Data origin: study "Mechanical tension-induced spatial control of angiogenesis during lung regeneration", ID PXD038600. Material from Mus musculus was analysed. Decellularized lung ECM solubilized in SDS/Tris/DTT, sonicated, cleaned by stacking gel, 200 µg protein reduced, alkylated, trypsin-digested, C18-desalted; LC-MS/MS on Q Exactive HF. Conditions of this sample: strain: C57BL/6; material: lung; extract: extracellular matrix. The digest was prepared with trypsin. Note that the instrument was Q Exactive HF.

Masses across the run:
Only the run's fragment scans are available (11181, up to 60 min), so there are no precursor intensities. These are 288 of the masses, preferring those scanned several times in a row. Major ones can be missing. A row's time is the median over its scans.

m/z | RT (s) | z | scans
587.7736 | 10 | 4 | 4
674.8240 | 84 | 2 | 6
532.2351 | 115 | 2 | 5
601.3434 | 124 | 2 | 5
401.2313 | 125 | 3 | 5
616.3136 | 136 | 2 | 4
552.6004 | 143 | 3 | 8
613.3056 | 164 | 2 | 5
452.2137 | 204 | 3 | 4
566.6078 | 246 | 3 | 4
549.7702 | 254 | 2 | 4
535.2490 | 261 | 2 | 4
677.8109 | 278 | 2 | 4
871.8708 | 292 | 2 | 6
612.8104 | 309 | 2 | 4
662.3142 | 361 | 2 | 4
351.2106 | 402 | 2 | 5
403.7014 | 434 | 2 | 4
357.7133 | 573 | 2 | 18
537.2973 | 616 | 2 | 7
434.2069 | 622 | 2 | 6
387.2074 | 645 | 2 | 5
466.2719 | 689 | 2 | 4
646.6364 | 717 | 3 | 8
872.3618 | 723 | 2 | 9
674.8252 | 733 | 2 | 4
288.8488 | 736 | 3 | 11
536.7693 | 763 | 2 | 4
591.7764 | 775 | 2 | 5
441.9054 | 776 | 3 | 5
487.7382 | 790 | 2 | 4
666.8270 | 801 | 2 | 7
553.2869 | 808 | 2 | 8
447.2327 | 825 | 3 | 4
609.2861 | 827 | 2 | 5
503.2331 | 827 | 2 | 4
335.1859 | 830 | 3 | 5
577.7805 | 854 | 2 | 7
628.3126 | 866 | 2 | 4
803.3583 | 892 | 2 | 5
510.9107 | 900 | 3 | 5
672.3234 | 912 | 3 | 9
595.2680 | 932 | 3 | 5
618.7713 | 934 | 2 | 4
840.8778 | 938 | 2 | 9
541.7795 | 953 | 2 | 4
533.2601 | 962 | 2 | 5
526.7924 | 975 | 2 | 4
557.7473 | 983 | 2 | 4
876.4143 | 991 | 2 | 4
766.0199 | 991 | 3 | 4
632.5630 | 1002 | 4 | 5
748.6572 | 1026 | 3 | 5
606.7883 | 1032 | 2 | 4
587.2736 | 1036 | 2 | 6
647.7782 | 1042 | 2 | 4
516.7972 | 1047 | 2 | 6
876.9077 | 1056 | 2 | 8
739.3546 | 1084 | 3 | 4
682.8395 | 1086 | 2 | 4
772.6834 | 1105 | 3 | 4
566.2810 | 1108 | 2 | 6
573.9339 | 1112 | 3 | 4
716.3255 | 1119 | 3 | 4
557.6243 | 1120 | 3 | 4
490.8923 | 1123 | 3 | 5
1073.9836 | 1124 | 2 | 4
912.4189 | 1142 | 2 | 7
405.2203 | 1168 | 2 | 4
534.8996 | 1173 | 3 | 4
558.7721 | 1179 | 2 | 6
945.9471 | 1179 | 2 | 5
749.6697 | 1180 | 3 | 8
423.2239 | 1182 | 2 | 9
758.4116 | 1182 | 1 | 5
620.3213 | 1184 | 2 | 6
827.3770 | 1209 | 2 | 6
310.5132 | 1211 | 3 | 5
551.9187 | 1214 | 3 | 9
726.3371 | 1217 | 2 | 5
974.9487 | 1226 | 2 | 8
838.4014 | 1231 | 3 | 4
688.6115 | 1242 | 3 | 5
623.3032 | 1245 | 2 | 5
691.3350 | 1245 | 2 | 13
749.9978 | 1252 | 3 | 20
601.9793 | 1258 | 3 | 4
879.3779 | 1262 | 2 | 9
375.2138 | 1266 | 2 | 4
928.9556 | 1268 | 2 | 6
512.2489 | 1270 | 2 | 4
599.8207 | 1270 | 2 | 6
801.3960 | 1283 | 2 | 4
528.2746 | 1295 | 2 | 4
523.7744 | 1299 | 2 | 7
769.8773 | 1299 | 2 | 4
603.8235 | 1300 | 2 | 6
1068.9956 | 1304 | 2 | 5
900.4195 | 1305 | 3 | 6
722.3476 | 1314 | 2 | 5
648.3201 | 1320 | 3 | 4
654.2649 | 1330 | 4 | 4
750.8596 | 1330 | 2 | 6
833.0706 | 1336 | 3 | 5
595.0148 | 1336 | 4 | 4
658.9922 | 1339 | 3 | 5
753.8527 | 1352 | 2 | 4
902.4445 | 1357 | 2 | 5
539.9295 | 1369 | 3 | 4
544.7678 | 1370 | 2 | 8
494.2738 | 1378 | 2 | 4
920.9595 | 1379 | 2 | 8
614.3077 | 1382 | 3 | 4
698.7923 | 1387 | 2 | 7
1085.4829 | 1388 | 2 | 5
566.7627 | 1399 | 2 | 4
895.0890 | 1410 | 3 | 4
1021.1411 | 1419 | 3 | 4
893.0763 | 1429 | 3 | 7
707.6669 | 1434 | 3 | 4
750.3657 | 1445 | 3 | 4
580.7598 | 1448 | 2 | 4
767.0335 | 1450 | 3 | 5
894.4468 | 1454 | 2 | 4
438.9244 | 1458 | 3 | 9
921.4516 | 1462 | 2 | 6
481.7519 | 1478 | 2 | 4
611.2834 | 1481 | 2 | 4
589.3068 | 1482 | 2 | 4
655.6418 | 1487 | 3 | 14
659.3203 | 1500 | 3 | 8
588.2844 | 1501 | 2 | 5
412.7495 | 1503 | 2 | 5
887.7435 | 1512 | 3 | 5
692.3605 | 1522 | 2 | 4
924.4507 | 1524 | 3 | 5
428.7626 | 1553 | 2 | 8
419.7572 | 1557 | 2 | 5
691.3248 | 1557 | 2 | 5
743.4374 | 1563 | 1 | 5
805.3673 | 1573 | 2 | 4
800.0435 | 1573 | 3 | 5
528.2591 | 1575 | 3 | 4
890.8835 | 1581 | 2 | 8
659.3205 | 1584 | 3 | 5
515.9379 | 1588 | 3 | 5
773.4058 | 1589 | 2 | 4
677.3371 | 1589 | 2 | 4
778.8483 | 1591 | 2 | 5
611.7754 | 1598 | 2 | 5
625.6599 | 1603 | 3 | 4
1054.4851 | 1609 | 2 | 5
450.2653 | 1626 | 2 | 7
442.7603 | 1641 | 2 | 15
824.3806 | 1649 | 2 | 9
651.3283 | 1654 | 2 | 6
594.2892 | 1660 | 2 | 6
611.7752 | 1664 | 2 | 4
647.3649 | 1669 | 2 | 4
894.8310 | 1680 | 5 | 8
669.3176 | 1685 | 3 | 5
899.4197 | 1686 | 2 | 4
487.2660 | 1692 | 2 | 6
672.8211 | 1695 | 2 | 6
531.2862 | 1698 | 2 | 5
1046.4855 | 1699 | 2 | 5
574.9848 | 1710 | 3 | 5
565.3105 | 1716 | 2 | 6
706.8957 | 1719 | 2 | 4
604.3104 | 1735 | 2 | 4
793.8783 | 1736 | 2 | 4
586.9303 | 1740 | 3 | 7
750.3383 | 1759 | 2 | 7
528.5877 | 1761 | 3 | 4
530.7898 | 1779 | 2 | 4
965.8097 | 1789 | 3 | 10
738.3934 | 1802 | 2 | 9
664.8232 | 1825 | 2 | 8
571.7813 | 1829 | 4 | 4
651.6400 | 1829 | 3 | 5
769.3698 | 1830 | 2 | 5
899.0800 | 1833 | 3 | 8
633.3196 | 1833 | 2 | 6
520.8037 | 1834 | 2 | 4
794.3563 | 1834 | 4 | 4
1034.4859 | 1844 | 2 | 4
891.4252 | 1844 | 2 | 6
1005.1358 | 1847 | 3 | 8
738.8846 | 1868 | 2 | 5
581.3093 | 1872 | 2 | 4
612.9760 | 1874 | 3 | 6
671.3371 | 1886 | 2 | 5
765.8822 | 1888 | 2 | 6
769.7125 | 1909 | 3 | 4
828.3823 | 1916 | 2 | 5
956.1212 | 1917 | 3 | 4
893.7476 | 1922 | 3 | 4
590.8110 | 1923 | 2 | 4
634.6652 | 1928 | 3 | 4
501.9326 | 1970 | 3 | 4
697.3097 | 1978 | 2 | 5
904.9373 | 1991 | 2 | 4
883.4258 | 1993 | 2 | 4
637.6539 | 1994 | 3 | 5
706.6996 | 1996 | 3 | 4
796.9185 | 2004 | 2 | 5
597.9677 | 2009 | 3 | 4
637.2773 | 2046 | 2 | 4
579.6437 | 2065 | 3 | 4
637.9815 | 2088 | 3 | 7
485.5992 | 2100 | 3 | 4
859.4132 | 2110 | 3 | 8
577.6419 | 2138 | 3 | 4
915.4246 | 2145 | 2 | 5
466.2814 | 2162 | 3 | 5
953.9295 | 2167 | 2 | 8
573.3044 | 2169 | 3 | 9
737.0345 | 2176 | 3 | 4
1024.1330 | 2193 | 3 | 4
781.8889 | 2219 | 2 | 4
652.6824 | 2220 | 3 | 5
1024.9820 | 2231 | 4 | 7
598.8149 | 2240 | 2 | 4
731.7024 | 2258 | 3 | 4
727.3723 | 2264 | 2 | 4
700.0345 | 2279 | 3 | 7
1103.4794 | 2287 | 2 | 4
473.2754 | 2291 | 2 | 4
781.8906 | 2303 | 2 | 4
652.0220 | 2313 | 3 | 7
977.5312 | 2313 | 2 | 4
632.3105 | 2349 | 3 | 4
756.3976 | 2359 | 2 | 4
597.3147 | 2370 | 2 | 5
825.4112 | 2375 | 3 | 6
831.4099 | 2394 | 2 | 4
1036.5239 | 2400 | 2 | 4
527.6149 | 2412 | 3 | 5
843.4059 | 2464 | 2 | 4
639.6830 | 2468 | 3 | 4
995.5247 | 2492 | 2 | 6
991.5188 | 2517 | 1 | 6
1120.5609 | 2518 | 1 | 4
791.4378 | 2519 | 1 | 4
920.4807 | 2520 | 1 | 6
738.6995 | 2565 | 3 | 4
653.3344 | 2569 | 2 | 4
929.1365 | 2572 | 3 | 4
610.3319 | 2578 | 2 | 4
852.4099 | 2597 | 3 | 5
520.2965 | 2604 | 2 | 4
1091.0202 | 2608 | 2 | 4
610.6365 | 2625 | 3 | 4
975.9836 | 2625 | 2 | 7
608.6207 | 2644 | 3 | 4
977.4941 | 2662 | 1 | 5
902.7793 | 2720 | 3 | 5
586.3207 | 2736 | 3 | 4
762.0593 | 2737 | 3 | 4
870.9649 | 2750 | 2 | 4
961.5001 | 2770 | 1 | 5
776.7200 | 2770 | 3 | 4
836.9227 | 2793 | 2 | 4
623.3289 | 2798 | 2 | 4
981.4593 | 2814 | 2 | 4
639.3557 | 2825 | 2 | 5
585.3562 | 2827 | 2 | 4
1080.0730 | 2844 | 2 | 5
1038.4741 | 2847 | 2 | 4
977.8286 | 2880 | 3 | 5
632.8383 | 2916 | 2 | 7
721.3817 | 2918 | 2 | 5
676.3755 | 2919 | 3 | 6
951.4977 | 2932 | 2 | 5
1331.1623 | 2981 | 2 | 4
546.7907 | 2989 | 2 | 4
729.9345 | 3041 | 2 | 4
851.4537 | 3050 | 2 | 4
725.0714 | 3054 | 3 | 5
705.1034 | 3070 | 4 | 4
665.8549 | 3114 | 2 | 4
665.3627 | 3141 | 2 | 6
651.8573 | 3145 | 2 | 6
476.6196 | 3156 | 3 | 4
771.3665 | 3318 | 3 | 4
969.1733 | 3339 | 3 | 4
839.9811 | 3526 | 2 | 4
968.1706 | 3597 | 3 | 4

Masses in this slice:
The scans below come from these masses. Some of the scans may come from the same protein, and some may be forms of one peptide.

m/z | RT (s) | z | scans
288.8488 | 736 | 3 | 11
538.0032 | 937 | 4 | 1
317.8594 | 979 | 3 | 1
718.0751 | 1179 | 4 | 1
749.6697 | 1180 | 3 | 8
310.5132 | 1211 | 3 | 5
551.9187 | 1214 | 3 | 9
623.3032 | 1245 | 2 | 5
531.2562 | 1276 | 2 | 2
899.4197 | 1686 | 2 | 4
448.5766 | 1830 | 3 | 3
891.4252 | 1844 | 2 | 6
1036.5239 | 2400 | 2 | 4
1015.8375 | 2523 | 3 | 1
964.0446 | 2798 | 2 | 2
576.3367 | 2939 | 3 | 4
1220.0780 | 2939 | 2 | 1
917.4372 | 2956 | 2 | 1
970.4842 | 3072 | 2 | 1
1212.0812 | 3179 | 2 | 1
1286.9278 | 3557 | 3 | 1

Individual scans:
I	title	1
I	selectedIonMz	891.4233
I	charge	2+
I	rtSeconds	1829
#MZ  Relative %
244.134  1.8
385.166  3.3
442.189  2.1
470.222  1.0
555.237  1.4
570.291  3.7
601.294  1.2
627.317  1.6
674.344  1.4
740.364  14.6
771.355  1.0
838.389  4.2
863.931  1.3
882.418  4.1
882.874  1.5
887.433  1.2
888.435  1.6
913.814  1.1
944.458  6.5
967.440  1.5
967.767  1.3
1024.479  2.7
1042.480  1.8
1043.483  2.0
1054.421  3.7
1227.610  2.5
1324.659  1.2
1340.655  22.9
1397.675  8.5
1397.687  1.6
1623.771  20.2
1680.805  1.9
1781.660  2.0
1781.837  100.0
Fragment matches:
570.291 → y5
627.317 → y6 +G
740.364 → y7 +P[Oxidation]
887.433 → y8 +F
944.458 → y9 +G
1227.610 → y12 +P[Oxidation]GL
1340.655 → y13 +P[Oxidation]
1397.687 → y14 +G
1623.771 → y16 +PE
1680.805 → y17 +G
385.166 → b4
442.189 → b5 +G
555.237 → b6 +P[Oxidation]
838.389 → b9 +P[Oxidation]GL
1042.480 → b11 +GF
1024.479 → b11-H2O
882.418 → p-H2O²⁺
1781.837 → p
601.294 → internal P[Oxidation]P[Oxidation]GLGF
1043.483 → b11+i
Leading candidate: TGPEGP[Oxidation]P[Oxidation]GLGFP[Oxidation]GPP[Oxidation]GQR
P(correct): 70%
Source protein: Collagen alpha-4(IV) chain (Col4a4, Q9QZR9), if the peptide is right

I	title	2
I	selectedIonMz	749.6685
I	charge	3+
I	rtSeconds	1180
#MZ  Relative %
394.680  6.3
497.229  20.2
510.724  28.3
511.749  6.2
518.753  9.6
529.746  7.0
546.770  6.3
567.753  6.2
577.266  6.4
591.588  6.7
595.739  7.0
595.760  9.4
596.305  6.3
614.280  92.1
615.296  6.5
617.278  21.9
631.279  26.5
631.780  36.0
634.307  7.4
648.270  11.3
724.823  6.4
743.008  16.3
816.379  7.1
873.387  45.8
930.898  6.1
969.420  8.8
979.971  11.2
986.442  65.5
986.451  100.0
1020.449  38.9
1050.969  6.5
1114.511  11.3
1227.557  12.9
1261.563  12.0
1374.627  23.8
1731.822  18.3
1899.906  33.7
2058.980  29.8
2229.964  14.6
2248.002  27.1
Fragment matches: none
Leading candidate: unknown

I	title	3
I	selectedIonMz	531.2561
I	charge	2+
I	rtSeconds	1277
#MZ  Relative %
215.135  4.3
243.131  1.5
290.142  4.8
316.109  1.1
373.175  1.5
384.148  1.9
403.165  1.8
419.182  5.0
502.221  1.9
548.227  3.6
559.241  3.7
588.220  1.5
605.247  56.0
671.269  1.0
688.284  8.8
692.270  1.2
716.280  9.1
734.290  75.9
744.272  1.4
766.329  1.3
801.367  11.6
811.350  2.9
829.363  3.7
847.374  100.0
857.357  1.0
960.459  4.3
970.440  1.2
Fragment matches: none
Leading candidate: unknown

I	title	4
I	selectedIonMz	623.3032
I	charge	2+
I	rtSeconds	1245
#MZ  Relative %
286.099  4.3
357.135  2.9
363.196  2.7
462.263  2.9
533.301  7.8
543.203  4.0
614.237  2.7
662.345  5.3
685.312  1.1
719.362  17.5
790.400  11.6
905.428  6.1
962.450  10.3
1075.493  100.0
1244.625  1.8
Fragment matches:
363.196 → y3 +TSR
462.263 → y4 +V
533.301 → y5 +A
662.345 → y6 +E
719.362 → y7 +G
790.400 → y8 +A
905.428 → y9 +D
962.450 → y10 +G
1075.493 → y11 +P[Oxidation]
286.099 → internal P[Oxidation]GD
357.135 → internal P[Oxidation]GDA
543.203 → internal P[Oxidation]GDAGE
Leading candidate: GLP[Oxidation]GDAGEAVTSR
P(correct): 90%
Source protein: Collagen alpha-4(IV) chain (Col4a4, Q9QZR9)

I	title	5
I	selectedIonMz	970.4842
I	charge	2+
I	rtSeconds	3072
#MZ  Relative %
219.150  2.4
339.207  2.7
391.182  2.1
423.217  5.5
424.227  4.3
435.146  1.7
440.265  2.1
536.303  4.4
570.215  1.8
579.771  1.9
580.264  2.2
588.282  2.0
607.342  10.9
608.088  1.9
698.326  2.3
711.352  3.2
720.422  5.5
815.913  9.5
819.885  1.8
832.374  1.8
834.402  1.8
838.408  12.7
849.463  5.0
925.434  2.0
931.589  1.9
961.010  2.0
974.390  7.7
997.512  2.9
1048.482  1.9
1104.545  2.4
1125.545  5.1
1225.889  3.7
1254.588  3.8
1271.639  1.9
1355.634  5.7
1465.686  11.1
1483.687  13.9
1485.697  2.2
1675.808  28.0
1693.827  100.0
Fragment matches:
423.217 → y3 +FEK
536.303 → y4 +I
607.342 → y5 +A
720.422 → y6 +L
849.463 → y7 +E
1125.545 → y9 +EM[Oxidation]
1254.588 → y10 +E
1355.634 → y11 +T
1483.687 → y12 +Q
1693.827 → y14 +PI
1465.686 → y12-H2O
1675.808 → y14-H2O
838.408 → y14-H2O²⁺
219.150 → a2
Leading candidate: FVPIQTEEM[Oxidation]ELAIFEK
P(correct): 99%
Source protein: Band 4.1-like protein 5 (Epb41l5, Q8BGS1)

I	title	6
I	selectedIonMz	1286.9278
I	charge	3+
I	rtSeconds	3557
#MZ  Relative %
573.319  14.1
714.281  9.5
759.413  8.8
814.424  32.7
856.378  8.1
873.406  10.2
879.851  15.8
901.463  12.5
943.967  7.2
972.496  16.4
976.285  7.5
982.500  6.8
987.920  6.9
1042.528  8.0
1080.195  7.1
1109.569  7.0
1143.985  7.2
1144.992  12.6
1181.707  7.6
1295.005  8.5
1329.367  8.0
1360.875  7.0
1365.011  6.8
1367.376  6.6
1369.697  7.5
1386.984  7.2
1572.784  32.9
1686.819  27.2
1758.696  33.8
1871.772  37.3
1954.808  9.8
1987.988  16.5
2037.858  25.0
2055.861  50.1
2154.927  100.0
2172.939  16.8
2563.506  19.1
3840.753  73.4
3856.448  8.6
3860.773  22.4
Fragment matches:
573.319 → y5
814.424 → y8 +GPS
901.463 → y9 +S
972.496 → y10 +A
1572.784 → y15
1686.819 → y16 +N
943.967 → y18²⁺ +TV
1987.988 → y19 +T
1758.696 → b14
879.851 → b14²⁺
1871.772 → b15 +L
2172.939 → b18 +TTV
1143.985 → b19²⁺ +N
1042.528 → y20-NH3²⁺
1954.808 → b16-H2O
2055.861 → b17-H2O
2154.927 → b18-H2O
Leading candidate: [Gln->pyro-Glu]-QGTC[Carbamidomethyl]HFFANEYSFWLTTVNPDLQFASGPSPDTLK
P(correct): 90%
Source protein: Collagen alpha-4(IV) chain (Col4a4, Q9QZR9)

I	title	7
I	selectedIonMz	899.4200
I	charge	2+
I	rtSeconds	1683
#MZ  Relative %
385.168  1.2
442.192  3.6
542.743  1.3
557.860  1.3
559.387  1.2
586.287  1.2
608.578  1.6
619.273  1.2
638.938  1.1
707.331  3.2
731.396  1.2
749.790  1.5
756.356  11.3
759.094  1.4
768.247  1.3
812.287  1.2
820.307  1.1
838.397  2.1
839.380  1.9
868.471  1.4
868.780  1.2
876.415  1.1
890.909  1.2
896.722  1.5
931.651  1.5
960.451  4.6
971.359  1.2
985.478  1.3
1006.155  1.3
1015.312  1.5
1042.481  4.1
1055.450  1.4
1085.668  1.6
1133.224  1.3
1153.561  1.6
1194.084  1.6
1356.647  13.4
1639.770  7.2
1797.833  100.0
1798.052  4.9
Fragment matches:
586.287 → y5
756.356 → y7 +P[Oxidation]G
960.451 → y9 +GF
1356.647 → y13
707.331 → y14²⁺ +G
1639.770 → y16 +PE
385.168 → b4
442.192 → b5 +G
838.397 → b9
1042.481 → b11 +GF
890.909 → p-NH3²⁺
1797.833 → p
Leading candidate: TGPEGP[Oxidation]P[Oxidation]GLGFP[Oxidation]GP[Oxidation]P[Oxidation]GQR
P(correct): 40%
Source protein: Collagen alpha-4(IV) chain (Col4a4, Q9QZR9), if the peptide is right

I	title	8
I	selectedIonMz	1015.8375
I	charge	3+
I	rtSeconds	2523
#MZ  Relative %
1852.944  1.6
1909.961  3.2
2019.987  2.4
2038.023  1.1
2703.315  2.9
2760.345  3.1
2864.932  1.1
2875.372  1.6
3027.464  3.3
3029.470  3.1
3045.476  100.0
Fragment matches:
1852.944 → y18
1909.961 → y19 +G
2038.023 → y20 +Q
2703.315 → y27
2760.345 → y28 +G
2875.372 → y29 +D
3045.476 → p
Leading candidate: GLDGP[Oxidation]P[Oxidation]GPDGLQGP[Oxidation]P[Oxidation]GPP[Oxidation]GTTSVAHGFLITR
P(correct): 10%
Other contenders: GLDGP[Oxidation]P[Oxidation]GPDGLQGPP[Oxidation]GP[Oxidation]P[Oxidation]GTTSVAHGFLITR [10%]; GLDGPP[Oxidation]GP[Oxidation]DGLQGP[Oxidation]P[Oxidation]GPP[Oxidation]GTTSVAHGFLITR [10%]; GLDGPP[Oxidation]GP[Oxidation]DGLQGPP[Oxidation]GP[Oxidation]P[Oxidation]GTTSVAHGFLITR [10%]
Source protein: a variant or close relative of Collagen alpha-1(IV) chain (Col4a1, P02463), if the peptide is right

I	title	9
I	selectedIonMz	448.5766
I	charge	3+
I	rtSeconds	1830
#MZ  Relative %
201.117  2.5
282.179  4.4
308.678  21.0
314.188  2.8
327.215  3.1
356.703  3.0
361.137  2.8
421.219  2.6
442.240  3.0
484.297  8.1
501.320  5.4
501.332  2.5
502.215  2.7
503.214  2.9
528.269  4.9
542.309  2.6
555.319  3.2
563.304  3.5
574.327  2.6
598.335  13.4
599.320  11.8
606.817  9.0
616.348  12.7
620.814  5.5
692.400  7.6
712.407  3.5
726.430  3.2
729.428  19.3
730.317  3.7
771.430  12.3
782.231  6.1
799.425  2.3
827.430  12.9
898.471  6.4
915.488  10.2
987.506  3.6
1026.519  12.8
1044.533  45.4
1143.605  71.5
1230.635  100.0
Fragment matches:
616.348 → y6
308.678 → y6²⁺
729.428 → y7 +L
915.488 → y8 +W
799.425 → b6
528.269 → b8²⁺ +QQ
599.320 → b10²⁺ +AA
712.407 → y7-NH3
356.703 → y7-NH3²⁺
898.471 → y8-NH3
771.430 → a6
Leading candidate: YKHWLAQQAAK
P(correct): 99%
Source protein: Large ribosomal subunit protein bL9m (Mrpl9, Q99N94)

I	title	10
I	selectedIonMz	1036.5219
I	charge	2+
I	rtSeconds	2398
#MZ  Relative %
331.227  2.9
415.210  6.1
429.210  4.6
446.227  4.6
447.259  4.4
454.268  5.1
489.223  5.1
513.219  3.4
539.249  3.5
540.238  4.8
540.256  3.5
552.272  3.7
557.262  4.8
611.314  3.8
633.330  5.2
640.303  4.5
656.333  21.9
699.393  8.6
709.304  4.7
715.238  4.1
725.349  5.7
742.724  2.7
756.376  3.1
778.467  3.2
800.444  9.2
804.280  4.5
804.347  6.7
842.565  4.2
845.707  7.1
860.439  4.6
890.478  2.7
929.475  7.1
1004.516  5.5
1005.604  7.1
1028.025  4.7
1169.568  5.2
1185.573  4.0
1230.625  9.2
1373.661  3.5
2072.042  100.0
Fragment matches:
699.393 → y7
800.444 → y8 +T
1230.625 → y12
429.210 → b5
557.262 → b6 +Q
656.333 → b7 +V
1185.573 → b12
1373.661 → b14 +ST
539.249 → b6-H2O
540.238 → b6-NH3
725.349 → b8-H2O
1028.025 → p-NH3²⁺
2072.042 → p
Leading candidate: SQVGGQVSVEVDSTPGVDLAK
P(correct): 90%
Source protein: Keratin, type I cytoskeletal 19 (Krt19, P19001) (or a close relative)

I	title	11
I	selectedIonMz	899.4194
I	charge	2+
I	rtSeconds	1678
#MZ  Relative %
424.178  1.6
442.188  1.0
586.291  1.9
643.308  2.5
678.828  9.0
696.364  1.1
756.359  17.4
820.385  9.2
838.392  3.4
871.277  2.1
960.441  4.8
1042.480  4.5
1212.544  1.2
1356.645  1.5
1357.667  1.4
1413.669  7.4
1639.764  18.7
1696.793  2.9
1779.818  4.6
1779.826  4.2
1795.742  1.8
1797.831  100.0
Fragment matches:
586.291 → y5
643.308 → y6 +G
756.359 → y7 +P[Oxidation]
960.441 → y9 +GF
1356.645 → y13
678.828 → y13²⁺
1413.669 → y14 +G
1639.764 → y16 +PE
820.385 → y16²⁺
1696.793 → y17 +G
442.188 → b5
838.392 → b9
1042.480 → b11 +GF
1212.544 → b13 +P[Oxidation]G
424.178 → b5-H2O
1797.831 → p
Leading candidate: TGPEGP[Oxidation]P[Oxidation]GLGFP[Oxidation]GP[Oxidation]P[Oxidation]GQR
P(correct): 40%
Source protein: Collagen alpha-4(IV) chain (Col4a4, Q9QZR9), if the peptide is right

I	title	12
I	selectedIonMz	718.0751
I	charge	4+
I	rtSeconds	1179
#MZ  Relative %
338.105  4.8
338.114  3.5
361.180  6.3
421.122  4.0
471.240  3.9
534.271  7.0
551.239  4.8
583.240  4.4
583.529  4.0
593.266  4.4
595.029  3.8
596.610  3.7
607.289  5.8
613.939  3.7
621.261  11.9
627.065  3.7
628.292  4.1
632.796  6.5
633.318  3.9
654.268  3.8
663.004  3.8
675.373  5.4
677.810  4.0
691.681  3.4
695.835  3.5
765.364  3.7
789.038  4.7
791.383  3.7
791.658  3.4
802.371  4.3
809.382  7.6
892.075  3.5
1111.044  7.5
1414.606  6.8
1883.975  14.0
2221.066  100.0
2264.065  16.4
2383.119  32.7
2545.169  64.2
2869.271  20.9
Fragment matches: none
Leading candidate: unidentified

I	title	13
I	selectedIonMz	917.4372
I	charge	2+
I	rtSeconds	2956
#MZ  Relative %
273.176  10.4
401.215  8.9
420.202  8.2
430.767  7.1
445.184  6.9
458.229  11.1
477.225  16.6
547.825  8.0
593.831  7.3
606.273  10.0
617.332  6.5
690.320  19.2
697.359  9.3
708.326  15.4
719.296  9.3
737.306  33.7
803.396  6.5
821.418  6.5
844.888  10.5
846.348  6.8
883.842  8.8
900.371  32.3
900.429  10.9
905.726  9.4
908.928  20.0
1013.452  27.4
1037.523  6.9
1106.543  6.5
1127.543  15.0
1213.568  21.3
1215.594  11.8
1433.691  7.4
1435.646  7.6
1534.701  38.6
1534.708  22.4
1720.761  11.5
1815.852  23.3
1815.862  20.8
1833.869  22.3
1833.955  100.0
Fragment matches:
737.306 → y6
900.371 → y7 +Y
1013.452 → y8 +L
1213.568 → y10 +SL
1534.708 → y13 +TGY
1720.761 → y14 +W
401.215 → b3 +LWT
458.229 → b4 +G
708.326 → b6 +YS
821.418 → b7 +L
719.296 → y6-H2O
690.320 → b6-H2O
803.396 → b7-H2O
908.928 → p-NH3²⁺
Leading candidate: LWTGYSLLYM[Oxidation]EGQEK
P(correct): 99%
Source protein: Collagen alpha-4(IV) chain (Col4a4, Q9QZR9)

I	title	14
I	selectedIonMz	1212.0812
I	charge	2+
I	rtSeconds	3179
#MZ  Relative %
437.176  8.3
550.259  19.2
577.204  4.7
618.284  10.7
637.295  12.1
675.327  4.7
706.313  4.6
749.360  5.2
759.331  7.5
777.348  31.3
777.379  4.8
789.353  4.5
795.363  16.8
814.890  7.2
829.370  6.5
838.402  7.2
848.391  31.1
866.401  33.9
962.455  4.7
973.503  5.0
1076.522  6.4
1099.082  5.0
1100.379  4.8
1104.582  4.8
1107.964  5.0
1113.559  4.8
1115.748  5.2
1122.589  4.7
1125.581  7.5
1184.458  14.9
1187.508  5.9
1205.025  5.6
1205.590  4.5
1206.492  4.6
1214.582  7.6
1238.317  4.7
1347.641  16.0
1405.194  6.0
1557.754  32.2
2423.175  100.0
Fragment matches:
675.327 → y5
1347.641 → y11
1557.754 → y13 +PL
814.890 → y14²⁺ +A
437.176 → b3 +SYW
550.259 → b4 +L
637.295 → b5 +S
795.363 → b7 +SA
866.401 → b8 +A
1076.522 → b10 +PL
706.313 → b6-H2O
777.348 → b7-H2O
848.391 → b8-H2O
838.402 → a8
Leading candidate: SYWLSSAAPLPMM[Oxidation]PLSEEEIR
P(correct): 45%
Other contenders: SYWLSSAAPLPM[Oxidation]MPLSEEEIR [45%]
Source protein: Collagen alpha-4(IV) chain (Col4a4, Q9QZR9)

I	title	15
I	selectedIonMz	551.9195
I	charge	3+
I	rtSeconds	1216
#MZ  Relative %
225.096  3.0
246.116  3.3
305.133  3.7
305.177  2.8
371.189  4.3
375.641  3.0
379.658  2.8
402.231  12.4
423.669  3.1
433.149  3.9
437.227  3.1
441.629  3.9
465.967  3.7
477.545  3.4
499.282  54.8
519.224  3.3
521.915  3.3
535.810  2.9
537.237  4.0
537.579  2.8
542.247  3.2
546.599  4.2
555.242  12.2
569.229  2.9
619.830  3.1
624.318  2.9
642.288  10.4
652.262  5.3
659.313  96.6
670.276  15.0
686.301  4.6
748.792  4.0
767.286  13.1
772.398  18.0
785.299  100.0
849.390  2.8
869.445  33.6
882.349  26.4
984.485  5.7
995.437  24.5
Fragment matches:
305.177 → y3 +GTK
402.231 → y4 +P
499.282 → y5 +P
659.313 → y6 +C[Carbamidomethyl]
772.398 → y7 +L
869.445 → y8 +P
984.485 → y9 +D
225.096 → b2 +HS
555.242 → b5 +QTT
670.276 → b6 +D
785.299 → b7 +D
882.349 → b8 +P
995.437 → b9 +L
642.288 → y6-NH3
537.237 → b5-H2O
652.262 → b6-H2O
767.286 → b7-H2O
569.229 → b10-H2O²⁺
433.149 → internal TTDD
Leading candidate: HSQTTDDPLC[Carbamidomethyl]PPGTK
P(correct): 99%
Source protein: Collagen alpha-1(IV) chain (Col4a1, P02463)

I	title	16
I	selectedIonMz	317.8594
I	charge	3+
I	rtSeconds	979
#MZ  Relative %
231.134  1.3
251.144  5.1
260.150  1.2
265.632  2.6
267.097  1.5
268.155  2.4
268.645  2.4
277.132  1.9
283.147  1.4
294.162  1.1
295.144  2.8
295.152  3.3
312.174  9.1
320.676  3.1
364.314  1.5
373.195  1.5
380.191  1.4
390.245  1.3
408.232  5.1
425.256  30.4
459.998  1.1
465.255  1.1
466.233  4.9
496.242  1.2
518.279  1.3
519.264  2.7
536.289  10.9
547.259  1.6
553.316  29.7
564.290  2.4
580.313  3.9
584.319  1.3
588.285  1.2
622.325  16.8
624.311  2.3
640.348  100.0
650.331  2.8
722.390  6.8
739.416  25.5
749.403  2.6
Fragment matches:
425.256 → y3 +HLR
553.316 → y5 +GA
640.348 → y6 +S
320.676 → y6²⁺
739.416 → y7 +V
408.232 → y3-NH3
536.289 → y5-NH3
268.645 → y5-NH3²⁺
722.390 → y7-NH3
Leading candidate: IVVSGAHLR
P(correct): 95%
Source protein: Deoxyribonuclease-1-like 2 (Dnase1l2, Q9D1G0)

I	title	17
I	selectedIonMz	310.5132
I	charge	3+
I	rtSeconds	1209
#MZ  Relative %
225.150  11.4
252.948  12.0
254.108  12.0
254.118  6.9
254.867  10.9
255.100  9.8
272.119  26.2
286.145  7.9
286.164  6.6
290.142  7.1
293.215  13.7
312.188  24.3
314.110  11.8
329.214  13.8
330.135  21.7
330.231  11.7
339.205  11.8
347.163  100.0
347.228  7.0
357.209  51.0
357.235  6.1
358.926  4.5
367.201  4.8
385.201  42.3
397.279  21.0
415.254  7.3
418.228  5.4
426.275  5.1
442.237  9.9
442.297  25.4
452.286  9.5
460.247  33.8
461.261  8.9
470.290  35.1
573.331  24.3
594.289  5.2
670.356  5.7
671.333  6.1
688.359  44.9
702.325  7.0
Fragment matches:
290.142 → y2 +DR
347.163 → y3 +G
460.247 → y4 +L
573.331 → y5 +I
688.359 → y6 +D
357.209 → b3 +IKD
470.290 → b4 +I
330.135 → y3-NH3
442.237 → y4-H2O
670.356 → y6-H2O
671.333 → y6-NH3
339.205 → b3-H2O
452.286 → b4-H2O
312.188 → b6-NH3²⁺
329.214 → a3
442.297 → a4
Leading candidate: IKDILGDR
P(correct): 90%
Source protein: Amine oxidase [flavin-containing] B (Maob, Q8BW75)

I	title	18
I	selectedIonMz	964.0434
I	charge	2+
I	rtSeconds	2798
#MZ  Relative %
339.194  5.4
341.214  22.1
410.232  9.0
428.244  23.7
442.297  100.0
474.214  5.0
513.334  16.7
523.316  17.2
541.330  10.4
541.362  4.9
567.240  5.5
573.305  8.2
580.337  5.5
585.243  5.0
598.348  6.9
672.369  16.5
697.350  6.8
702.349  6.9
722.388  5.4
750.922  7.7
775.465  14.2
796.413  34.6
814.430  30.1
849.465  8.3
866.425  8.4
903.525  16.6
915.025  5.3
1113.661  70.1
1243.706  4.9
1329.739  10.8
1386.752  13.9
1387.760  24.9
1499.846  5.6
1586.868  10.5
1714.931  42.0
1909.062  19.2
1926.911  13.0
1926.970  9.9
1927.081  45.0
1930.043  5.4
Fragment matches:
442.297 → y4
541.362 → y5 +V
775.465 → y7 +YA
903.525 → y8 +Q
1113.661 → y10 +PI
1329.739 → y12 +SE
1499.846 → y14 +LG
1586.868 → y15 +S
1714.931 → y16 +Q
341.214 → b3 +VLQ
428.244 → b4 +S
541.330 → b5 +L
598.348 → b6 +G
814.430 → b8 +SE
1386.752 → b13
849.465 → y16-NH3²⁺
410.232 → b4-H2O
523.316 → b5-H2O
580.337 → b6-H2O
796.413 → b8-H2O
513.334 → a5
1927.081 → p
672.369 → internal PIQYAV
Leading candidate: VLQSLGSEPIQYAVPVVK
P(correct): 99%
Source protein: Unconventional myosin-Ic (Myo1c, Q9WTI7)

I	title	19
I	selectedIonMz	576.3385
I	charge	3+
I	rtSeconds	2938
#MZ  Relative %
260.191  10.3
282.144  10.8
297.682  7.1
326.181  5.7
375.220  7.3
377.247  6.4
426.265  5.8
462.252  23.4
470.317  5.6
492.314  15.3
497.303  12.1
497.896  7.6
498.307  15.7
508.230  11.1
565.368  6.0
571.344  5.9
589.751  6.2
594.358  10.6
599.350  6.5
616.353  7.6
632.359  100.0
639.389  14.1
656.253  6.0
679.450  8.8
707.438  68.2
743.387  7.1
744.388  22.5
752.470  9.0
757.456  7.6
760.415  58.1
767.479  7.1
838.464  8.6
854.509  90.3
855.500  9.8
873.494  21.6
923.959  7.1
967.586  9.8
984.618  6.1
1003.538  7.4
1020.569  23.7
Fragment matches:
260.191 → y2 +LK
375.220 → y3 +D
462.252 → y4 +S
632.359 → y6 +GL
760.415 → y7 +Q
873.494 → y8 +L
1020.569 → y9 +F
426.265 → b4
497.303 → b5 +A
594.358 → b6 +P
297.682 → b6²⁺
707.438 → b7 +I
854.509 → b8 +F
967.586 → b9 +L
743.387 → y7-NH3
855.500 → y8-H2O
1003.538 → y9-NH3
679.450 → a7
492.314 → internal PIAPI
599.350 → internal PIFLQ
Leading candidate: SKPIAPIFLQGLSDLK
P(correct): 99%
Source protein: Myosin light chain kinase, smooth muscle (Mylk, Q6PDN3)

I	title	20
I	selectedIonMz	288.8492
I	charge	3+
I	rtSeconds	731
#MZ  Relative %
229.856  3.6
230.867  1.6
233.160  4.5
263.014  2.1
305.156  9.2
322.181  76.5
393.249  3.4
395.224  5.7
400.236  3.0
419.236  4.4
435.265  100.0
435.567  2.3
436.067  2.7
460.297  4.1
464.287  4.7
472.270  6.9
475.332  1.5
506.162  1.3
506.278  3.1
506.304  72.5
Fragment matches: none
Leading candidate: unassigned

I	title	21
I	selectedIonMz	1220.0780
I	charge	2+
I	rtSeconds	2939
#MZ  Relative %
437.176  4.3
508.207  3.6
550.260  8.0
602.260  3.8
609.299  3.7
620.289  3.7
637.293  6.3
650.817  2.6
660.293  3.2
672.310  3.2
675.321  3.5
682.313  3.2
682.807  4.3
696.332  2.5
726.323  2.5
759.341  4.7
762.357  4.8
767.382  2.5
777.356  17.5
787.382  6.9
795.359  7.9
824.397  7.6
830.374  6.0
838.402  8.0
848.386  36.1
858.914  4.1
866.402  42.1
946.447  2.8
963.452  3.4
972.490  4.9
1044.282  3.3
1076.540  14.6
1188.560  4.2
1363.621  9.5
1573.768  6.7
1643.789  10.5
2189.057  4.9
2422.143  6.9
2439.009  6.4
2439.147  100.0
Fragment matches:
675.321 → y5
762.357 → y6 +S
972.490 → y8 +PL
1363.621 → y11 +PM[Oxidation]M[Oxidation]
682.313 → y11²⁺
1573.768 → y13 +PL
787.382 → y13²⁺
2189.057 → y19
437.176 → b3 +SYW
550.260 → b4 +L
637.293 → b5 +S
795.359 → b7 +SA
866.402 → b8 +A
963.452 → b9 +P
1076.540 → b10 +L
777.356 → b7-H2O
848.386 → b8-H2O
609.299 → a5
838.402 → a8
2439.147 → p
602.260 → internal PLPM[Oxidation]M[Oxidation]
Leading candidate: SYWLSSAAPLPM[Oxidation]M[Oxidation]PLSEEEIR
P(correct): 99%
Source protein: Collagen alpha-4(IV) chain (Col4a4, Q9QZR9)

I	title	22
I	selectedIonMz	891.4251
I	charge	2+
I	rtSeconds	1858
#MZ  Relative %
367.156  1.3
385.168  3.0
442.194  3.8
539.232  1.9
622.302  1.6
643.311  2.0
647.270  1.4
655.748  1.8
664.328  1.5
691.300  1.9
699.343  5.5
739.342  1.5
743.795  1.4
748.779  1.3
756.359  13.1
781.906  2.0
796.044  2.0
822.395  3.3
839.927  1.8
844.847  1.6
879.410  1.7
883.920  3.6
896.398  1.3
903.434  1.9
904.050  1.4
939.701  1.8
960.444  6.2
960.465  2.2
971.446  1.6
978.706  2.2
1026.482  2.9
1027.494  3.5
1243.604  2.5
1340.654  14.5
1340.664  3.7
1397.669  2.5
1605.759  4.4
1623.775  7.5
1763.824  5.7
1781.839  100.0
Fragment matches:
643.311 → y6
756.359 → y7 +P[Oxidation]
903.434 → y8 +F
960.444 → y9 +G
1243.604 → y12 +P[Oxidation]GL
622.302 → y12²⁺
1340.664 → y13 +P
1397.669 → y14 +G
699.343 → y14²⁺
1623.775 → y16 +PE
385.168 → b4
442.194 → b5 +G
539.232 → b6 +P
822.395 → b9 +P[Oxidation]GL
879.410 → b10 +G
1026.482 → b11 +F
739.342 → y7-NH3
1605.759 → y16-H2O
367.156 → b4-H2O
691.300 → b8-H2O
1781.839 → p
1027.494 → b11+i
Leading candidate: TGPEGPP[Oxidation]GLGFP[Oxidation]GP[Oxidation]P[Oxidation]GQR
P(correct): 40%
Source protein: Collagen alpha-4(IV) chain (Col4a4, Q9QZR9), if the peptide is right

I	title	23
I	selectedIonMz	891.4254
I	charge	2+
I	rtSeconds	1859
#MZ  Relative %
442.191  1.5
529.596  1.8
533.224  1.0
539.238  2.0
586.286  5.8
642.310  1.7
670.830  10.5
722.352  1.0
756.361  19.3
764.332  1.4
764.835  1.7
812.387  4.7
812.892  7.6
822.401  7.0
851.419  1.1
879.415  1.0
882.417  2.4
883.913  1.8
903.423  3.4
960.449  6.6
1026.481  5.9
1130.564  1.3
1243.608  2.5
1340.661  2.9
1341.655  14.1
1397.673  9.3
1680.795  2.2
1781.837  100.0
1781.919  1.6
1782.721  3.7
Fragment matches:
586.286 → y5
756.361 → y7 +P[Oxidation]G
903.423 → y8 +F
960.449 → y9 +G
1130.564 → y11 +GL
1243.608 → y12 +P[Oxidation]
1340.661 → y13 +P
670.830 → y13²⁺
1397.673 → y14 +G
812.387 → y16²⁺ +PE
1680.795 → y17 +G
442.191 → b5
539.238 → b6 +P
822.401 → b9 +P[Oxidation]GL
879.415 → b10 +G
1026.481 → b11 +F
851.419 → a10
882.417 → p-H2O²⁺
1781.837 → p
812.892 → y16²⁺+i
Leading candidate: TGPEGPP[Oxidation]GLGFP[Oxidation]GP[Oxidation]P[Oxidation]GQR
P(correct): 75%
Source protein: Collagen alpha-4(IV) chain (Col4a4, Q9QZR9), if the peptide is right

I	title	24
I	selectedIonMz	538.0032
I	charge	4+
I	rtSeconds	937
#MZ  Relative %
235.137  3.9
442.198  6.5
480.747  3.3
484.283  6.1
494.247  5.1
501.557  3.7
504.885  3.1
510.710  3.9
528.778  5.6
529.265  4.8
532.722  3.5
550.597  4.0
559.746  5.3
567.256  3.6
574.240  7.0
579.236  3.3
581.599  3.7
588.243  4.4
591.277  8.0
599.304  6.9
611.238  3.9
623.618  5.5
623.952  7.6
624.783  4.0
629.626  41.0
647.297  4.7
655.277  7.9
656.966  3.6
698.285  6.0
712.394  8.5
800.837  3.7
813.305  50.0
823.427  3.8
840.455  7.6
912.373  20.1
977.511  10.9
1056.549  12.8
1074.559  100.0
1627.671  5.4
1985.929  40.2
Fragment matches:
484.283 → y4
599.304 → y5 +N[Deamidated]
712.394 → y6 +L
840.455 → y7 +Q
977.511 → y8 +H
1074.559 → y9 +P
591.277 → y15³⁺
629.626 → y16³⁺ +D
1985.929 → y17 +V
655.277 → b11²⁺
823.427 → y7-NH3
480.747 → y8-NH3²⁺
1056.549 → y9-H2O
528.778 → y9-H2O²⁺
529.265 → y9-NH3²⁺
Leading candidate: YVDSSHDRDPHQLN[Deamidated]SHLK
P(correct): 98%
Source protein: Caveolin-2 (Cav2, Q9WVC3)

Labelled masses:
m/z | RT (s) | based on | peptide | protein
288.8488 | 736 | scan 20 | unknown | -
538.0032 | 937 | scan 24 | YVDSSHDRDPHQLN[Deamidated]SHLK | Cav2
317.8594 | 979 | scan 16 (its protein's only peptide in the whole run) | IVVSGAHLR | Dnase1l2 (rests on one peptide)
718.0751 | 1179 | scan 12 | unknown | -
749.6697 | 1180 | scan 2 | unknown | -
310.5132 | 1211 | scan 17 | IKDILGDR | Maob
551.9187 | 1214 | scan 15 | HSQTTDDPLC[Carbamidomethyl]PPGTK | Col4a1
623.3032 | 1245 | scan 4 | GLP[Oxidation]GDAGEAVTSR | Col4a4
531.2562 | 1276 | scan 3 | unknown | -
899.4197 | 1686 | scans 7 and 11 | TGPEGP[Oxidation]P[Oxidation]GLGFP[Oxidation]GP[Oxidation]P[Oxidation]GQR (only a guess) | Col4a4, if the peptide is right
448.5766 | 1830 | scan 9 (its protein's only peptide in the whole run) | YKHWLAQQAAK | Mrpl9 (rests on one peptide)
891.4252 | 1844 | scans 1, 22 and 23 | TGPEGPP[Oxidation]GLGFP[Oxidation]GP[Oxidation]P[Oxidation]GQR (uncertain) | Col4a4, if the peptide is right
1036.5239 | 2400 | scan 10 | SQVGGQVSVEVDSTPGVDLAK | Krt19 (or a close relative)
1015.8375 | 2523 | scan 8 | GLDGP[Oxidation]P[Oxidation]GPDGLQGP[Oxidation]P[Oxidation]GPP[Oxidation]GTTSVAHGFLITR (only a guess) | a variant or close relative of Col4a1, if the peptide is right
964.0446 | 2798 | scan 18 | VLQSLGSEPIQYAVPVVK | Myo1c
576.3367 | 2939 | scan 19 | SKPIAPIFLQGLSDLK | Mylk
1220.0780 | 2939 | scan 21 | SYWLSSAAPLPM[Oxidation]M[Oxidation]PLSEEEIR | Col4a4
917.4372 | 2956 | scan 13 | LWTGYSLLYM[Oxidation]EGQEK | Col4a4
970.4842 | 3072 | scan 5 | FVPIQTEEM[Oxidation]ELAIFEK | Epb41l5
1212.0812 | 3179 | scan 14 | SYWLSSAAPLPMM[Oxidation]PLSEEEIR (site uncertain) | Col4a4
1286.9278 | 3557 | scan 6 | [Gln->pyro-Glu]-QGTC[Carbamidomethyl]HFFANEYSFWLTTVNPDLQFASGPSPDTLK | Col4a4

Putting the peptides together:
- Scans 4, 6, 13, 14 and 21: 4 peptides of Collagen alpha-4(IV) chain (Col4a4, Q9QZR9). These scans cover residues 949-961, 1479-1493, 1532-1552 and 1630-1663 of its 1682 residues. Scans 1, 7, 11, 22 and 23 may belong here too.